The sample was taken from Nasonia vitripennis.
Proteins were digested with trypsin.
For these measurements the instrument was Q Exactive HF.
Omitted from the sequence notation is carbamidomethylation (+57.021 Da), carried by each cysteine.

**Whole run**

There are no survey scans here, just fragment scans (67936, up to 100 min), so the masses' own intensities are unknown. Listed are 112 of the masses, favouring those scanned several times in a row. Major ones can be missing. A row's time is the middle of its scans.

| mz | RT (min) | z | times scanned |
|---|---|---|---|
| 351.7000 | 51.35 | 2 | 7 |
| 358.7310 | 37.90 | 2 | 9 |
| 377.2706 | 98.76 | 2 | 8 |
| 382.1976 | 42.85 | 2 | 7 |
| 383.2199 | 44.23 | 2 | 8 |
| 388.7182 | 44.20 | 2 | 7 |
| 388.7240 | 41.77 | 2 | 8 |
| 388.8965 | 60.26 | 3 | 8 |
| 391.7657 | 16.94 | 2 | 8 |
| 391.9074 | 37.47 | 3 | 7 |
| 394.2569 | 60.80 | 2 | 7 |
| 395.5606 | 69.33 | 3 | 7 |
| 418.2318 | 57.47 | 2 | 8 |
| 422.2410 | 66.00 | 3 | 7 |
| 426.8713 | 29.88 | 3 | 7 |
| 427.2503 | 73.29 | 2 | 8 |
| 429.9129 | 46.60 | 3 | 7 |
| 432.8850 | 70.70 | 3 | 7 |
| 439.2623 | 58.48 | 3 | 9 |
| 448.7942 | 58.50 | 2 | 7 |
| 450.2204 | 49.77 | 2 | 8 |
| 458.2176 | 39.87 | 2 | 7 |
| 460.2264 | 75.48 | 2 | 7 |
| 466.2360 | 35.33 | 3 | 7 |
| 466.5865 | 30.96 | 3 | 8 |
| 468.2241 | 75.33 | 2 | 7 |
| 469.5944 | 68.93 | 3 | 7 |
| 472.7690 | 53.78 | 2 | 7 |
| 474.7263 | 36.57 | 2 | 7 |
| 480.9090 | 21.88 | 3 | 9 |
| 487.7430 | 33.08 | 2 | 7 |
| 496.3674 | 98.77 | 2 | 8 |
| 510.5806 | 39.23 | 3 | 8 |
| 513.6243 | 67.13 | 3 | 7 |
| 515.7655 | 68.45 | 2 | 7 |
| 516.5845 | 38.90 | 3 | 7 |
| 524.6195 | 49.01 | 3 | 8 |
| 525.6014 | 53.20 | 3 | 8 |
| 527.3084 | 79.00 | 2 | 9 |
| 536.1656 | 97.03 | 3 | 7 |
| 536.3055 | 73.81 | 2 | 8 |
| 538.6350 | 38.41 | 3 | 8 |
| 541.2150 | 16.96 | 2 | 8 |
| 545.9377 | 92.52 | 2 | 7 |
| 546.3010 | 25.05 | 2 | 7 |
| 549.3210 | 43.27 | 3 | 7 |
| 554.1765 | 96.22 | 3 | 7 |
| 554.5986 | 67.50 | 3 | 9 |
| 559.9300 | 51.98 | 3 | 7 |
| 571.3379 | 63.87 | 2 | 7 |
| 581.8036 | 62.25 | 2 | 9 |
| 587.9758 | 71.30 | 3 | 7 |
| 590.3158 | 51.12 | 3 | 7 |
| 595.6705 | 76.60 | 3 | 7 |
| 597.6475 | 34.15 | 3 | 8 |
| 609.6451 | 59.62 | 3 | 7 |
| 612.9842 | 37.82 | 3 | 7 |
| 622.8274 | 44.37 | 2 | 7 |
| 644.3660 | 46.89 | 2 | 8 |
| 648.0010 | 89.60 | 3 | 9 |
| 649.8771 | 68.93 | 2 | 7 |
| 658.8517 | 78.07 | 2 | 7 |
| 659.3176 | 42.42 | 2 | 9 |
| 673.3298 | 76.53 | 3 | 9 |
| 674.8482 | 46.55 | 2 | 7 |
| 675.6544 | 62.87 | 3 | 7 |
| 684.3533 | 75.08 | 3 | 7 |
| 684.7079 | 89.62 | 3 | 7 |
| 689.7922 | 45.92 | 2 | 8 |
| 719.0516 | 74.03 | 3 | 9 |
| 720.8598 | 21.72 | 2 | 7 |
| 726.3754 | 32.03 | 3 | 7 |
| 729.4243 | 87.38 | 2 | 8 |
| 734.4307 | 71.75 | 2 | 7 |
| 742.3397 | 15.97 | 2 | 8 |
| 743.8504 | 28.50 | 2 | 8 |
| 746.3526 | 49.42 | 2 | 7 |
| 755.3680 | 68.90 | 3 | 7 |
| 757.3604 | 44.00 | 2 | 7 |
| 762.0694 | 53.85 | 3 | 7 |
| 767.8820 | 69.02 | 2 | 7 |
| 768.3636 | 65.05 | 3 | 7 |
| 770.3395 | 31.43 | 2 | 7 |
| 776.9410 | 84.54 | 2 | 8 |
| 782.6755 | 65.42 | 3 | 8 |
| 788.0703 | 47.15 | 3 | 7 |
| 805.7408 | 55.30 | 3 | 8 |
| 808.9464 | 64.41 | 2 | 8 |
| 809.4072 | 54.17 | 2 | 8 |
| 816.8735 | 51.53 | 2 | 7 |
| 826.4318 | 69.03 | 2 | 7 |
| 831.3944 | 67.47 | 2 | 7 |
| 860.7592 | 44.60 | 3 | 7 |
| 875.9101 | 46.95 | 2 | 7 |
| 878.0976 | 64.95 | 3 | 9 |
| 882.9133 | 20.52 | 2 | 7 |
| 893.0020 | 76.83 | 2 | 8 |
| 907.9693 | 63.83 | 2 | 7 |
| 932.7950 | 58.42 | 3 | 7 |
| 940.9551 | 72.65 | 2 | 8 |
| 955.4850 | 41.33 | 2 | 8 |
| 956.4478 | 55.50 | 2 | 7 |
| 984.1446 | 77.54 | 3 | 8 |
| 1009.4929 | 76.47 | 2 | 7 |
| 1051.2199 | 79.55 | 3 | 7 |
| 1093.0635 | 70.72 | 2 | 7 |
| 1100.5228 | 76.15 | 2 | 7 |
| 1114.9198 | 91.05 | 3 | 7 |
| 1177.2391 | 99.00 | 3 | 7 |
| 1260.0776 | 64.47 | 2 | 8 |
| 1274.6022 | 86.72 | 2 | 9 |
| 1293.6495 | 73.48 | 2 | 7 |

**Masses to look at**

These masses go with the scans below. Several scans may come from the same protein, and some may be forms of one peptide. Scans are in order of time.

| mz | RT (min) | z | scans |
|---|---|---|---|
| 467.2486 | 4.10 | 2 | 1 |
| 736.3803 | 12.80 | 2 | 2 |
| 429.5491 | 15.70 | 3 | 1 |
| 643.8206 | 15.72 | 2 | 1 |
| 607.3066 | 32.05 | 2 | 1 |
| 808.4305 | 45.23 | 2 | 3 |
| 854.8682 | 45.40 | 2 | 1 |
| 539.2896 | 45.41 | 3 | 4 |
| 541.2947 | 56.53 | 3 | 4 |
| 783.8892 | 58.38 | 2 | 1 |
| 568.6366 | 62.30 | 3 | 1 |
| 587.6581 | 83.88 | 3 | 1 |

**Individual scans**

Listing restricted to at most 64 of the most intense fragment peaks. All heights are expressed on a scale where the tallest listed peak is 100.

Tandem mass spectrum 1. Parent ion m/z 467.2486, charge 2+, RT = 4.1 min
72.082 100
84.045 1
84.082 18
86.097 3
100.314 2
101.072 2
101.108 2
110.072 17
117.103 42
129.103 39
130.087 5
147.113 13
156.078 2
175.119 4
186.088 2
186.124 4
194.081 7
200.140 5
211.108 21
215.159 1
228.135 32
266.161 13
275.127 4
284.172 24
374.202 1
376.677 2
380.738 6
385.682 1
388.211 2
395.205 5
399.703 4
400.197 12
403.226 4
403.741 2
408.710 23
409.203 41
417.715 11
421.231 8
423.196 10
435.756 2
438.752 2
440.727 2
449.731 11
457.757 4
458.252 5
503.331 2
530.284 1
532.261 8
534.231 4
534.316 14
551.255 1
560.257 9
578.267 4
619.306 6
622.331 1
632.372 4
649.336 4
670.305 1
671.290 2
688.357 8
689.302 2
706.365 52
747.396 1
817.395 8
Proposed peptide: VQGDLHHK - confident
Assignments: 147.113 -> y1, 284.172 -> y2, 421.231 -> y3, 534.316 -> y4, 649.336 -> y5, 706.365 -> y6, 417.715 -> y7^2, 228.135 -> b2, 129.103 -> y1-H2O, 130.087 -> y1-NH3, 266.161 -> y2-H2O, 688.357 -> y6-H2O, 817.395 -> y7-NH3, 408.710 -> y7-H2O^2, 409.203 -> y7-NH3^2, 211.108 -> b2-NH3, 385.682 -> b7-NH3^2, 200.140 -> a2, 186.088 -> int(QG), 275.127 -> int(HH), 388.211 -> int(LHH), 423.196 -> int(GDLH), 72.082 -> V immonium, 84.045 -> Q-NH3 immonium, 84.082 -> K-NH3 immonium, 86.097 -> L/I immonium, 101.072 -> Q immonium, 101.108 -> K immonium, 110.072 -> H immonium

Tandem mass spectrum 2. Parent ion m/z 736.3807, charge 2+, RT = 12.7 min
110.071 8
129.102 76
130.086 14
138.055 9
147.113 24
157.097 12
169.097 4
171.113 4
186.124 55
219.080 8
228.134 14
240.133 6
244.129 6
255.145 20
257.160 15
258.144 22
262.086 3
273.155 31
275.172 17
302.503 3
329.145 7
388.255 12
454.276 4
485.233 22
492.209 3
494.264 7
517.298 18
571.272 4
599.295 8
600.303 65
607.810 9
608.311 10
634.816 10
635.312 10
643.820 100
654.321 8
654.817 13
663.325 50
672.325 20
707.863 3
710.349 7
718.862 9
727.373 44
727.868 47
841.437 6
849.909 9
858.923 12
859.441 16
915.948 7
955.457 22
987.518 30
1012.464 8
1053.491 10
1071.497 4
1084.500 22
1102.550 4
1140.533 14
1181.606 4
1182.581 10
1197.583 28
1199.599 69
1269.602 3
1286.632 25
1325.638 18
Proposed peptide: GKSPDQARDELQK - confident
Assignments: 147.113 -> y1, 275.172 -> y2, 388.255 -> y3, 517.298 -> y4, 987.518 -> y8, 494.264 -> y8^2, 1102.550 -> y9, 1199.599 -> y10, 600.303 -> y10^2, 1286.632 -> y11, 643.820 -> y11^2, 707.863 -> y12^2, 186.124 -> b2, 273.155 -> b3, 485.233 -> b5, 955.457 -> b9, 1084.500 -> b10, 1197.583 -> b11, 599.295 -> b11^2, 1325.638 -> b12, 663.325 -> b12^2, 129.102 -> y1-H2O, 130.086 -> y1-NH3, 257.160 -> y2-H2O, 258.144 -> y2-NH3, 1182.581 -> y10-NH3, 1269.602 -> y11-NH3, 634.816 -> y11-H2O^2, 635.312 -> y11-NH3^2, 169.097 -> b2-NH3, 255.145 -> b3-H2O, 654.321 -> b12-H2O^2, 654.817 -> b12-NH3^2, 727.373 -> precursor-H2O^2, 727.868 -> precursor-NH3^2

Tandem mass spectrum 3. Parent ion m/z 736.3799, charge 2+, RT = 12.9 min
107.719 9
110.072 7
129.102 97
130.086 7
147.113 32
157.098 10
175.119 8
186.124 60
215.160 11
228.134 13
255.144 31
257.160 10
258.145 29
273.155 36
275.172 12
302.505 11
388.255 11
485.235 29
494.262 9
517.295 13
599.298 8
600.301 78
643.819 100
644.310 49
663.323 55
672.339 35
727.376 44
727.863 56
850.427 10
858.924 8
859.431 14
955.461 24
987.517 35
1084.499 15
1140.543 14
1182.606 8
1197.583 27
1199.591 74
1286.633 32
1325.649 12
The same precursor as scan 2 and at about the same time. Shared peaks include that scan's y3, y4, y8, y8^2, y10, y10^2, y11 and y11^2.
Proposed peptide: GKSPDQARDELQK - confident
Assignments: 147.113 -> y1, 275.172 -> y2, 388.255 -> y3, 517.295 -> y4, 987.517 -> y8, 494.262 -> y8^2, 1199.591 -> y10, 600.301 -> y10^2, 1286.633 -> y11, 643.819 -> y11^2, 186.124 -> b2, 273.155 -> b3, 485.235 -> b5, 955.461 -> b9, 1084.499 -> b10, 1197.583 -> b11, 599.298 -> b11^2, 1325.649 -> b12, 663.323 -> b12^2, 129.102 -> y1-H2O, 130.086 -> y1-NH3, 257.160 -> y2-H2O, 258.145 -> y2-NH3, 255.144 -> b3-H2O, 727.376 -> precursor-H2O^2, 727.863 -> precursor-NH3^2

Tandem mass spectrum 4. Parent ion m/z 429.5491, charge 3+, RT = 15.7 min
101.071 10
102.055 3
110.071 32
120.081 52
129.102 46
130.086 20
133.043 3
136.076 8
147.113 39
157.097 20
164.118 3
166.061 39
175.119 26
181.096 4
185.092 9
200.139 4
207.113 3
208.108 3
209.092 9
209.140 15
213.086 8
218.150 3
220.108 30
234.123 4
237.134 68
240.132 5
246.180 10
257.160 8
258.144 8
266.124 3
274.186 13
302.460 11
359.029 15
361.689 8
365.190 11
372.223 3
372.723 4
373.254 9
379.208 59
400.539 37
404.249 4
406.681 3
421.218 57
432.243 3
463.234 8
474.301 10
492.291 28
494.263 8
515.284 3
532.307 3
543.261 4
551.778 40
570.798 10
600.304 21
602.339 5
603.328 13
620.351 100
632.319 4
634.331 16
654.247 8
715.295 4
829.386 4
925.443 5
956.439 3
Relative to scan 3, the neutral mass is about 185.12 Da lighter. The peaks in common include that scan's y1, y8^2 and y10^2.
Proposed peptide: SPDQARDELQK - confident
Assignments: 147.113 -> y1, 632.319 -> y5, 494.263 -> y8^2, 551.778 -> y9^2, 600.304 -> y10^2, 400.539 -> y10^3, 185.092 -> b2, 129.102 -> y1-H2O, 130.086 -> y1-NH3, 257.160 -> y2-H2O, 258.144 -> y2-NH3, 543.261 -> y9-NH3^2, 157.097 -> a2, 101.071 -> Q immonium, 102.055 -> E immonium

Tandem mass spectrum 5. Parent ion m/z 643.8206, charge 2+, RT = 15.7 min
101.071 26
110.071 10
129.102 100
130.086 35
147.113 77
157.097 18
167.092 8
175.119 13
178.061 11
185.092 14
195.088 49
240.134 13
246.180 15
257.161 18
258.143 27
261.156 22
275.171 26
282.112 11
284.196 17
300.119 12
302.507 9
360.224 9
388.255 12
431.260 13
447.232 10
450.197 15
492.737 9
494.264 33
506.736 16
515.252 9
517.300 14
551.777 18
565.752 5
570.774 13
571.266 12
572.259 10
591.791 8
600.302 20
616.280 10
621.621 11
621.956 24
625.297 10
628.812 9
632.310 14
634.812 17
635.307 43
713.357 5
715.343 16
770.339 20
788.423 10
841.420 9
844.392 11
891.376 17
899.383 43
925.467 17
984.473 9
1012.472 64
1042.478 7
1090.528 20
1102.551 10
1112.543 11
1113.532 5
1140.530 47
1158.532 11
Same neutral mass as scan 4, in a different charge state and at about the same time. Shared peaks include that scan's b2, y1, y8^2, y9^2 and y10^2.
Proposed peptide: SPDQARDELQK - confident
Assignments: 147.113 -> y1, 275.171 -> y2, 388.255 -> y3, 517.300 -> y4, 788.423 -> y6, 494.264 -> y8^2, 1102.551 -> y9, 551.777 -> y9^2, 600.302 -> y10^2, 185.092 -> b2, 300.119 -> b3, 770.339 -> b7, 899.383 -> b8, 450.197 -> b8^2, 1012.472 -> b9, 506.736 -> b9^2, 1140.530 -> b10, 570.774 -> b10^2, 129.102 -> y1-H2O, 130.086 -> y1-NH3, 257.161 -> y2-H2O, 258.143 -> y2-NH3, 591.791 -> y10-NH3^2, 282.112 -> b3-H2O, 157.097 -> a2, 984.473 -> a9, 634.812 -> precursor-H2O^2, 635.307 -> precursor-NH3^2, 101.071 -> Q immonium

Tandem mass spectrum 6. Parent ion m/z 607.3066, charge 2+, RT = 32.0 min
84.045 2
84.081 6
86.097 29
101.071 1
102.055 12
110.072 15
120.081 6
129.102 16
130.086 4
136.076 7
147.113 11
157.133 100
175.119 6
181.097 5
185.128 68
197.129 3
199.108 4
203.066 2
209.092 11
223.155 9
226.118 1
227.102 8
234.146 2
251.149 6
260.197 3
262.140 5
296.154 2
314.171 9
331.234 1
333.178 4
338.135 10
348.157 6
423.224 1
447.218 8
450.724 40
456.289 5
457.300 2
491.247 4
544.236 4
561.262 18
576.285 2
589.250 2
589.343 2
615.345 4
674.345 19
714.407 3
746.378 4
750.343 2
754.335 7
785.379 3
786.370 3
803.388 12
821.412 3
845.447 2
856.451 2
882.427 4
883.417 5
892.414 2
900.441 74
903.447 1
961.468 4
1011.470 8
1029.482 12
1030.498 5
Proposed peptide: AIEPELNNADK - confident
Assignments: 147.113 -> y1, 262.140 -> y2, 333.178 -> y3, 447.218 -> y4, 561.262 -> y5, 674.345 -> y6, 803.388 -> y7, 900.441 -> y8, 450.724 -> y8^2, 1029.482 -> y9, 185.128 -> b2, 314.171 -> b3, 129.102 -> y1-H2O, 130.086 -> y1-NH3, 544.236 -> y5-NH3, 785.379 -> y7-H2O, 882.427 -> y8-H2O, 883.417 -> y8-NH3, 1011.470 -> y9-H2O, 157.133 -> a2, 199.108 -> int(EP-CO), 209.092 -> int(EP-H2O), 227.102 -> int(EP), 84.045 -> E-H2O immonium, 84.081 -> K-NH3 immonium, 86.097 -> L/I immonium, 102.055 -> E immonium

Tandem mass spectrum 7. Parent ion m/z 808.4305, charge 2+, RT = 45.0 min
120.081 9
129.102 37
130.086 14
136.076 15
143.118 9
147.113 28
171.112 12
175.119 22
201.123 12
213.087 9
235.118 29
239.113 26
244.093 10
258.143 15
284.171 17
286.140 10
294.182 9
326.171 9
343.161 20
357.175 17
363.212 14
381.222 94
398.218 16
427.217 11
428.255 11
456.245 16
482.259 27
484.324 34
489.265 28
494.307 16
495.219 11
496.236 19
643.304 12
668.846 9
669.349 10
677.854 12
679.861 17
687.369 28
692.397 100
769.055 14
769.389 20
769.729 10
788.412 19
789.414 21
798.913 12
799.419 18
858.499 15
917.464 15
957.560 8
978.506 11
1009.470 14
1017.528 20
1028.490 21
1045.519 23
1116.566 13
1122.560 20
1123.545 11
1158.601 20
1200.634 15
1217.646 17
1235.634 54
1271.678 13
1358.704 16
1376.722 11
Proposed peptide: SGISADQVNHLLPHK - confident
Assignments: 147.113 -> y1, 284.171 -> y2, 381.222 -> y3, 494.307 -> y4, 858.499 -> y7, 957.560 -> y8, 1200.634 -> y10, 1271.678 -> y11, 1358.704 -> y12, 679.861 -> y12^2, 258.143 -> b3, 1009.470 -> b10, 1122.560 -> b11, 1235.634 -> b12, 129.102 -> y1-H2O, 130.086 -> y1-NH3, 363.212 -> y3-H2O, 496.236 -> b10-H2O^2, 1217.646 -> b12-H2O, 799.419 -> precursor-H2O^2, 343.161 -> int(DQV)

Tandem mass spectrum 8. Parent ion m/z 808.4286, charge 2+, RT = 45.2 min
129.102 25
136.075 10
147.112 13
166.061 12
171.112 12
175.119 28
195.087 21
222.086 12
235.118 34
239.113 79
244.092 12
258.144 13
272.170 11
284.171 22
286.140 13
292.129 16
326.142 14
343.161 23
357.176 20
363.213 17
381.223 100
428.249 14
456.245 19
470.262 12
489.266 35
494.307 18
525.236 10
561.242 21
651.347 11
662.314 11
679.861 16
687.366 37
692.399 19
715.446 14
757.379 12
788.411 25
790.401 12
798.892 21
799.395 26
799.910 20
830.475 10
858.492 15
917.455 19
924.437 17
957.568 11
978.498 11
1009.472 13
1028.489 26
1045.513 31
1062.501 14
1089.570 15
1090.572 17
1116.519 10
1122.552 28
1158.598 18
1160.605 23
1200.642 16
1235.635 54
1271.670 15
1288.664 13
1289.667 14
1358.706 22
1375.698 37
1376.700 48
The same precursor as scan 7 and at about the same time. Recurring here: that scan's y3, y4, y7, y8, y10, y11, y12 and y12^2.
Proposed peptide: SGISADQVNHLLPHK - confident
Assignments: 147.112 -> y1, 284.171 -> y2, 381.223 -> y3, 494.307 -> y4, 858.492 -> y7, 957.568 -> y8, 1200.642 -> y10, 1271.670 -> y11, 1358.706 -> y12, 679.861 -> y12^2, 258.144 -> b3, 1009.472 -> b10, 1122.552 -> b11, 1235.635 -> b12, 129.102 -> y1-H2O, 363.213 -> y3-H2O, 799.910 -> precursor-NH3^2, 343.161 -> int(DQV)

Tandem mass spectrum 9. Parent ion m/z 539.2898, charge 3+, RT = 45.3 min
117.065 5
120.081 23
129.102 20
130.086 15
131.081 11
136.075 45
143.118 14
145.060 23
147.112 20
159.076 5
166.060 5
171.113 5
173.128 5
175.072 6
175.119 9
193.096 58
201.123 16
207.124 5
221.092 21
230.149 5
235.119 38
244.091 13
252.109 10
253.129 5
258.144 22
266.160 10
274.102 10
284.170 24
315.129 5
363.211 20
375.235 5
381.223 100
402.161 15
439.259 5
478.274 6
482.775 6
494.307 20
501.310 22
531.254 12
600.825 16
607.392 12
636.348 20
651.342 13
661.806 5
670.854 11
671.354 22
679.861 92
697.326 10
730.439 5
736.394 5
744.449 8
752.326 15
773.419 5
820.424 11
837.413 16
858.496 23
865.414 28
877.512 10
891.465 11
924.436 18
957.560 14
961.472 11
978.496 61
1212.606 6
The same neutral mass as scan 7, at another charge and at about the same time. The peaks in common include scan 7's b3, y1, y2, y3, y4, y7, y8 and y12^2.
Proposed peptide: SGISADQVNHLLPHK - confident
Assignments: 147.112 -> y1, 284.170 -> y2, 381.223 -> y3, 494.307 -> y4, 607.392 -> y5, 744.449 -> y6, 858.496 -> y7, 957.560 -> y8, 600.825 -> y10^2, 636.348 -> y11^2, 679.861 -> y12^2, 145.060 -> b2, 258.144 -> b3, 129.102 -> y1-H2O, 130.086 -> y1-NH3, 266.160 -> y2-H2O, 363.211 -> y3-H2O, 670.854 -> y12-H2O^2, 671.354 -> y12-NH3^2, 117.065 -> a2, 230.149 -> a3, 131.081 -> int(SA-CO), 143.118 -> int(GI-CO), 159.076 -> int(SA), 171.113 -> int(GI), 173.128 -> int(IS-CO), 201.123 -> int(IS), 207.124 -> int(PH-CO), 235.119 -> int(PH), 244.091 -> int(DQ), 252.109 -> int(NH), 274.102 -> int(SAD), 315.129 -> int(ADQ), 402.161 -> int(SADQ), 478.274 -> int(NHLL)
Likely also present: GYAFNHSADFETVR, charge 3, m/z 538.58; its peaks: 175.119 -> y1, 221.092 -> b2, 375.235 -> y3, 651.342 -> y5, 837.413 -> y7, 924.436 -> y8

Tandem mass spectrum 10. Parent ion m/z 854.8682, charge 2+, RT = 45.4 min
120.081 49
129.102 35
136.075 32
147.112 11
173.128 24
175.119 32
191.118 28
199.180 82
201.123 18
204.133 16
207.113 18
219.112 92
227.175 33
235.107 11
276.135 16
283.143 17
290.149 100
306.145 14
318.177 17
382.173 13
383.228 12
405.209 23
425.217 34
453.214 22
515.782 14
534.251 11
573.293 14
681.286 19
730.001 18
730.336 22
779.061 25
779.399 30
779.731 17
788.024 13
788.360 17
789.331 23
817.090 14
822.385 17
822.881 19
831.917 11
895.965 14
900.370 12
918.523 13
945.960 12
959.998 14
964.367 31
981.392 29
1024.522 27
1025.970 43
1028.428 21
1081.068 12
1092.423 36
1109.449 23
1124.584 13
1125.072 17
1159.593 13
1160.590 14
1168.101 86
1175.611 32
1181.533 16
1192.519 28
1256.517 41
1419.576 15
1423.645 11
Proposed peptide: FAAYFQQGDM[+15.9949]ESNGK - confident
Assignments: 147.112 -> y1, 204.133 -> y2, 318.177 -> y3, 405.209 -> y4, 534.251 -> y5, 681.286 -> y6, 981.392 -> y9, 1109.449 -> y10, 1256.517 -> y11, 1419.576 -> y12, 219.112 -> b2, 290.149 -> b3, 453.214 -> b4, 129.102 -> y1-H2O, 789.331 -> y8-CH4SO, 964.367 -> y9-NH3, 1092.423 -> y10-NH3, 1192.519 -> y11-CH4SO, 191.118 -> a2, 425.217 -> a4, 306.145 -> int(AAY), 382.173 -> int(AYF), 120.081 -> F immonium, 136.075 -> Y immonium

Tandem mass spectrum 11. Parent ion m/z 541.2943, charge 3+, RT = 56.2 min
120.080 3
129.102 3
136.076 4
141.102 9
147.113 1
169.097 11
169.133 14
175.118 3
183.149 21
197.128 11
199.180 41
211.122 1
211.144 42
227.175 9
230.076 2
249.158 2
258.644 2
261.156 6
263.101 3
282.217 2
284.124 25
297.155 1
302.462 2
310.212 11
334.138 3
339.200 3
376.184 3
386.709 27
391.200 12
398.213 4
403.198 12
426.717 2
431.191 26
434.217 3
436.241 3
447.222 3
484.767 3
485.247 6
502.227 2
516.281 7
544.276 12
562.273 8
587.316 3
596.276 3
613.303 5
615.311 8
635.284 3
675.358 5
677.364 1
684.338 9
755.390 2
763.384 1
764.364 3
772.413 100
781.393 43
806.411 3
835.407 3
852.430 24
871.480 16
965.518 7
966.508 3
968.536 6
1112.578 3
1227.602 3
Proposed peptide: LIPADFIAPAQSHNK - confident
Assignments: 147.113 -> y1, 261.156 -> y2, 398.213 -> y3, 485.247 -> y4, 613.303 -> y5, 684.338 -> y6, 781.393 -> y7, 391.200 -> y7^2, 852.430 -> y8, 426.717 -> y8^2, 965.518 -> y9, 1112.578 -> y10, 1227.602 -> y11, 227.175 -> b2, 129.102 -> y1-H2O, 596.276 -> y5-NH3, 763.384 -> y7-H2O, 764.364 -> y7-NH3, 835.407 -> y8-NH3, 199.180 -> a2, 284.124 -> int(PAD), 297.155 -> int(PAQ), 334.138 -> int(ADF), 376.184 -> int(DFI), 431.191 -> int(PADF), 447.222 -> int(ADFI), 544.276 -> int(PADFI), 615.311 -> int(PADFIA), 635.284 -> int(PAQSHN), 120.080 -> F immonium
Likely also present: LPVPLQVCR, charge 2, m/z 541.31; its peaks: 175.118 -> y1, 211.144 -> b2, 310.212 -> b3, 434.217 -> y3, 562.273 -> y4, 675.358 -> y5, 772.413 -> y6, 871.480 -> y7, 968.536 -> y8

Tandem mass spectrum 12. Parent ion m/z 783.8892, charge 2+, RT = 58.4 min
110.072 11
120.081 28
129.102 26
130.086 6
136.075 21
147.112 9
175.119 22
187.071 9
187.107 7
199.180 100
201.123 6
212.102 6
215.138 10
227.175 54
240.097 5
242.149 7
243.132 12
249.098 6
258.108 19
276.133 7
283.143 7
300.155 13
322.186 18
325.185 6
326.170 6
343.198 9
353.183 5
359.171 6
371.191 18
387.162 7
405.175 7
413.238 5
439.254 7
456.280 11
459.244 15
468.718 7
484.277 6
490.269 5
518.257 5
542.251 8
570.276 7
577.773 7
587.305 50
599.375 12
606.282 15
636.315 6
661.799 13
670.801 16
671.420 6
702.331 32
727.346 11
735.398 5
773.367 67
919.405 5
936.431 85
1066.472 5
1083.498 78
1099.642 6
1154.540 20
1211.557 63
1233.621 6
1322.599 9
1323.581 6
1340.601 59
Proposed peptide: LLEGAFYADQHFR - confident
Assignments: 175.119 -> y1, 322.186 -> y2, 459.244 -> y3, 587.305 -> y4, 702.331 -> y5, 773.367 -> y6, 936.431 -> y7, 468.718 -> y7^2, 1083.498 -> y8, 542.251 -> y8^2, 1154.540 -> y9, 577.773 -> y9^2, 1211.557 -> y10, 606.282 -> y10^2, 1340.601 -> y11, 670.801 -> y11^2, 727.346 -> y12^2, 227.175 -> b2, 413.238 -> b4, 484.277 -> b5, 570.276 -> y4-NH3, 919.405 -> y7-NH3, 1066.472 -> y8-NH3, 1322.599 -> y11-H2O, 1323.581 -> y11-NH3, 661.799 -> y11-H2O^2, 199.180 -> a2, 456.280 -> a5, 187.071 -> int(EG), 215.138 -> int(LE-CO), 240.097 -> int(EGA-H2O), 243.132 -> int(LE), 258.108 -> int(EGA), 276.133 -> int(GAF), 300.155 -> int(LEG), 371.191 -> int(LEGA), 405.175 -> int(EGAF), 110.072 -> H immonium, 120.081 -> F immonium, 136.075 -> Y immonium

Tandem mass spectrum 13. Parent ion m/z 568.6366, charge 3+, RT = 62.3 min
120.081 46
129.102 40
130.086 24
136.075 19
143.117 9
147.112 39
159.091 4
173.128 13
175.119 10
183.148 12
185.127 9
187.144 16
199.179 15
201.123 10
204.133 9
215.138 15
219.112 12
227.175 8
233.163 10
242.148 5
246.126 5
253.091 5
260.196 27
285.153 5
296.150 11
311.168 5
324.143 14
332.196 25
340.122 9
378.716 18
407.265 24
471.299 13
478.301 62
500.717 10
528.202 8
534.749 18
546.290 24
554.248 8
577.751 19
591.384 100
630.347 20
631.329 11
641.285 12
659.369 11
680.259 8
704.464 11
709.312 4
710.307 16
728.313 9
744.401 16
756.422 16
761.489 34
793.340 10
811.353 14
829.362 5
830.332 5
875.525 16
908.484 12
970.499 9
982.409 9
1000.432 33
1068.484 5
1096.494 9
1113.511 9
Proposed peptide: ITSHDSSTNGLIAFIK - confident
Assignments: 147.112 -> y1, 260.196 -> y2, 407.265 -> y3, 204.133 -> y3^2, 478.301 -> y4, 591.384 -> y5, 704.464 -> y6, 761.489 -> y7, 875.525 -> y8, 215.138 -> b2, 554.248 -> b5, 641.285 -> b6, 728.313 -> b7, 829.362 -> b8, 1000.432 -> b10, 500.717 -> b10^2, 1113.511 -> b11, 129.102 -> y1-H2O, 130.086 -> y1-NH3, 710.307 -> b7-H2O, 811.353 -> b8-H2O, 982.409 -> b10-H2O, 1096.494 -> b11-NH3, 187.144 -> a2, 185.127 -> int(IA), 199.179 -> int(LI-CO), 219.112 -> int(AF), 227.175 -> int(LI), 253.091 -> int(HD), 285.153 -> int(NGL), 332.196 -> int(IAF), 340.122 -> int(SHD), 120.081 -> F immonium

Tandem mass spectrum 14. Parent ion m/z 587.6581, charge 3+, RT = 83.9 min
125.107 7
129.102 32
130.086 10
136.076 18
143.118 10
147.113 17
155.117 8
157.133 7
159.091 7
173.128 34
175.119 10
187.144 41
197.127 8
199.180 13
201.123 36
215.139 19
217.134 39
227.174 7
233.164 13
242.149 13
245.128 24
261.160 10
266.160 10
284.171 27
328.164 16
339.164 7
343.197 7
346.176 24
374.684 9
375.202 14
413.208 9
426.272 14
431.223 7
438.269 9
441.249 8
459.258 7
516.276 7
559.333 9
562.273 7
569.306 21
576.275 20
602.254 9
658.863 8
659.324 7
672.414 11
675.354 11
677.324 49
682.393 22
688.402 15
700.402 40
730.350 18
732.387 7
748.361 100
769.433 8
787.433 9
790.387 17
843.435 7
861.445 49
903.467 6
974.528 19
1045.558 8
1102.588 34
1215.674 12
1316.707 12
Proposed peptide: LSPFTLGALIATYEHK - confident
Assignments: 147.113 -> y1, 284.171 -> y2, 576.275 -> y4, 677.324 -> y5, 339.164 -> y5^2, 748.361 -> y6, 374.684 -> y6^2, 861.445 -> y7, 431.223 -> y7^2, 974.528 -> y8, 1045.558 -> y9, 1102.588 -> y10, 1215.674 -> y11, 1316.707 -> y12, 658.863 -> y12^2, 201.123 -> b2, 787.433 -> b8, 129.102 -> y1-H2O, 130.086 -> y1-NH3, 266.160 -> y2-H2O, 730.350 -> y6-H2O, 843.435 -> y7-H2O, 173.128 -> a2, 187.144 -> int(TL-CO), 197.127 -> int(TL-H2O), 199.180 -> int(LI-CO), 215.139 -> int(TL), 217.134 -> int(PF-CO), 227.174 -> int(LI), 242.149 -> int(LGA), 245.128 -> int(PF), 328.164 -> int(PFT-H2O), 343.197 -> int(TLGA), 346.176 -> int(PFT), 459.258 -> int(PFTL), 516.276 -> int(PFTLG), 136.076 -> Y immonium
Likely also present: TGDGVLIAEIDLNLCR, charge 3, m/z 586.97; its peaks: 175.119 -> y1, 562.273 -> y4, 675.354 -> y5, 790.387 -> y6, 903.467 -> y7

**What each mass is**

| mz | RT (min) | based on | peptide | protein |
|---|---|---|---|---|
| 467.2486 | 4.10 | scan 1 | VQGDLHHK | Glucose-6-phosphate isomerase (A0A7M6UW58) |
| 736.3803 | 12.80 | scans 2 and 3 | GKSPDQARDELQK | Glucose-6-phosphate isomerase (A0A7M6UW58) |
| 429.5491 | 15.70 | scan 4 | SPDQARDELQK | Glucose-6-phosphate isomerase (A0A7M6UW58) |
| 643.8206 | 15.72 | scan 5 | SPDQARDELQK | Glucose-6-phosphate isomerase (A0A7M6UW58) |
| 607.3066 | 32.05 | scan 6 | AIEPELNNADK | Glucose-6-phosphate isomerase (A0A7M6UW58) |
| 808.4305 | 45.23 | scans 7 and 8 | SGISADQVNHLLPHK | Glucose-6-phosphate isomerase (A0A7M6UW58) |
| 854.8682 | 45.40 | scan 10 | FAAYFQQGDM[+15.9949]ESNGK | Glucose-6-phosphate isomerase (A0A7M6UW58) |
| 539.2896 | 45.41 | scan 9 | SGISADQVNHLLPHK | Glucose-6-phosphate isomerase (A0A7M6UW58) |
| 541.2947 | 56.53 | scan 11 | LIPADFIAPAQSHNK | Glucose-6-phosphate isomerase (A0A7M6UW58) |
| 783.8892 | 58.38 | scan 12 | LLEGAFYADQHFR | Glucose-6-phosphate isomerase (A0A7M6UW58) |
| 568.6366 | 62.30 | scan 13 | ITSHDSSTNGLIAFIK | Glucose-6-phosphate isomerase (A0A7M6UW58) |
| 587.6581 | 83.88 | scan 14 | LSPFTLGALIATYEHK | Glucose-6-phosphate isomerase (A0A7M6UW58) |

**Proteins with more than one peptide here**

- Scans 1, 2, 3, 4, 5, 6, 7, 8, 9, 10, 11, 12, 13 and 14: 10 peptides of Glucose-6-phosphate isomerase (100115189, A0A7M6UW58). These scans cover residues 299-311, 351-365, 404-426, 442-469, 485-500 and 527-553 of its 557 residues.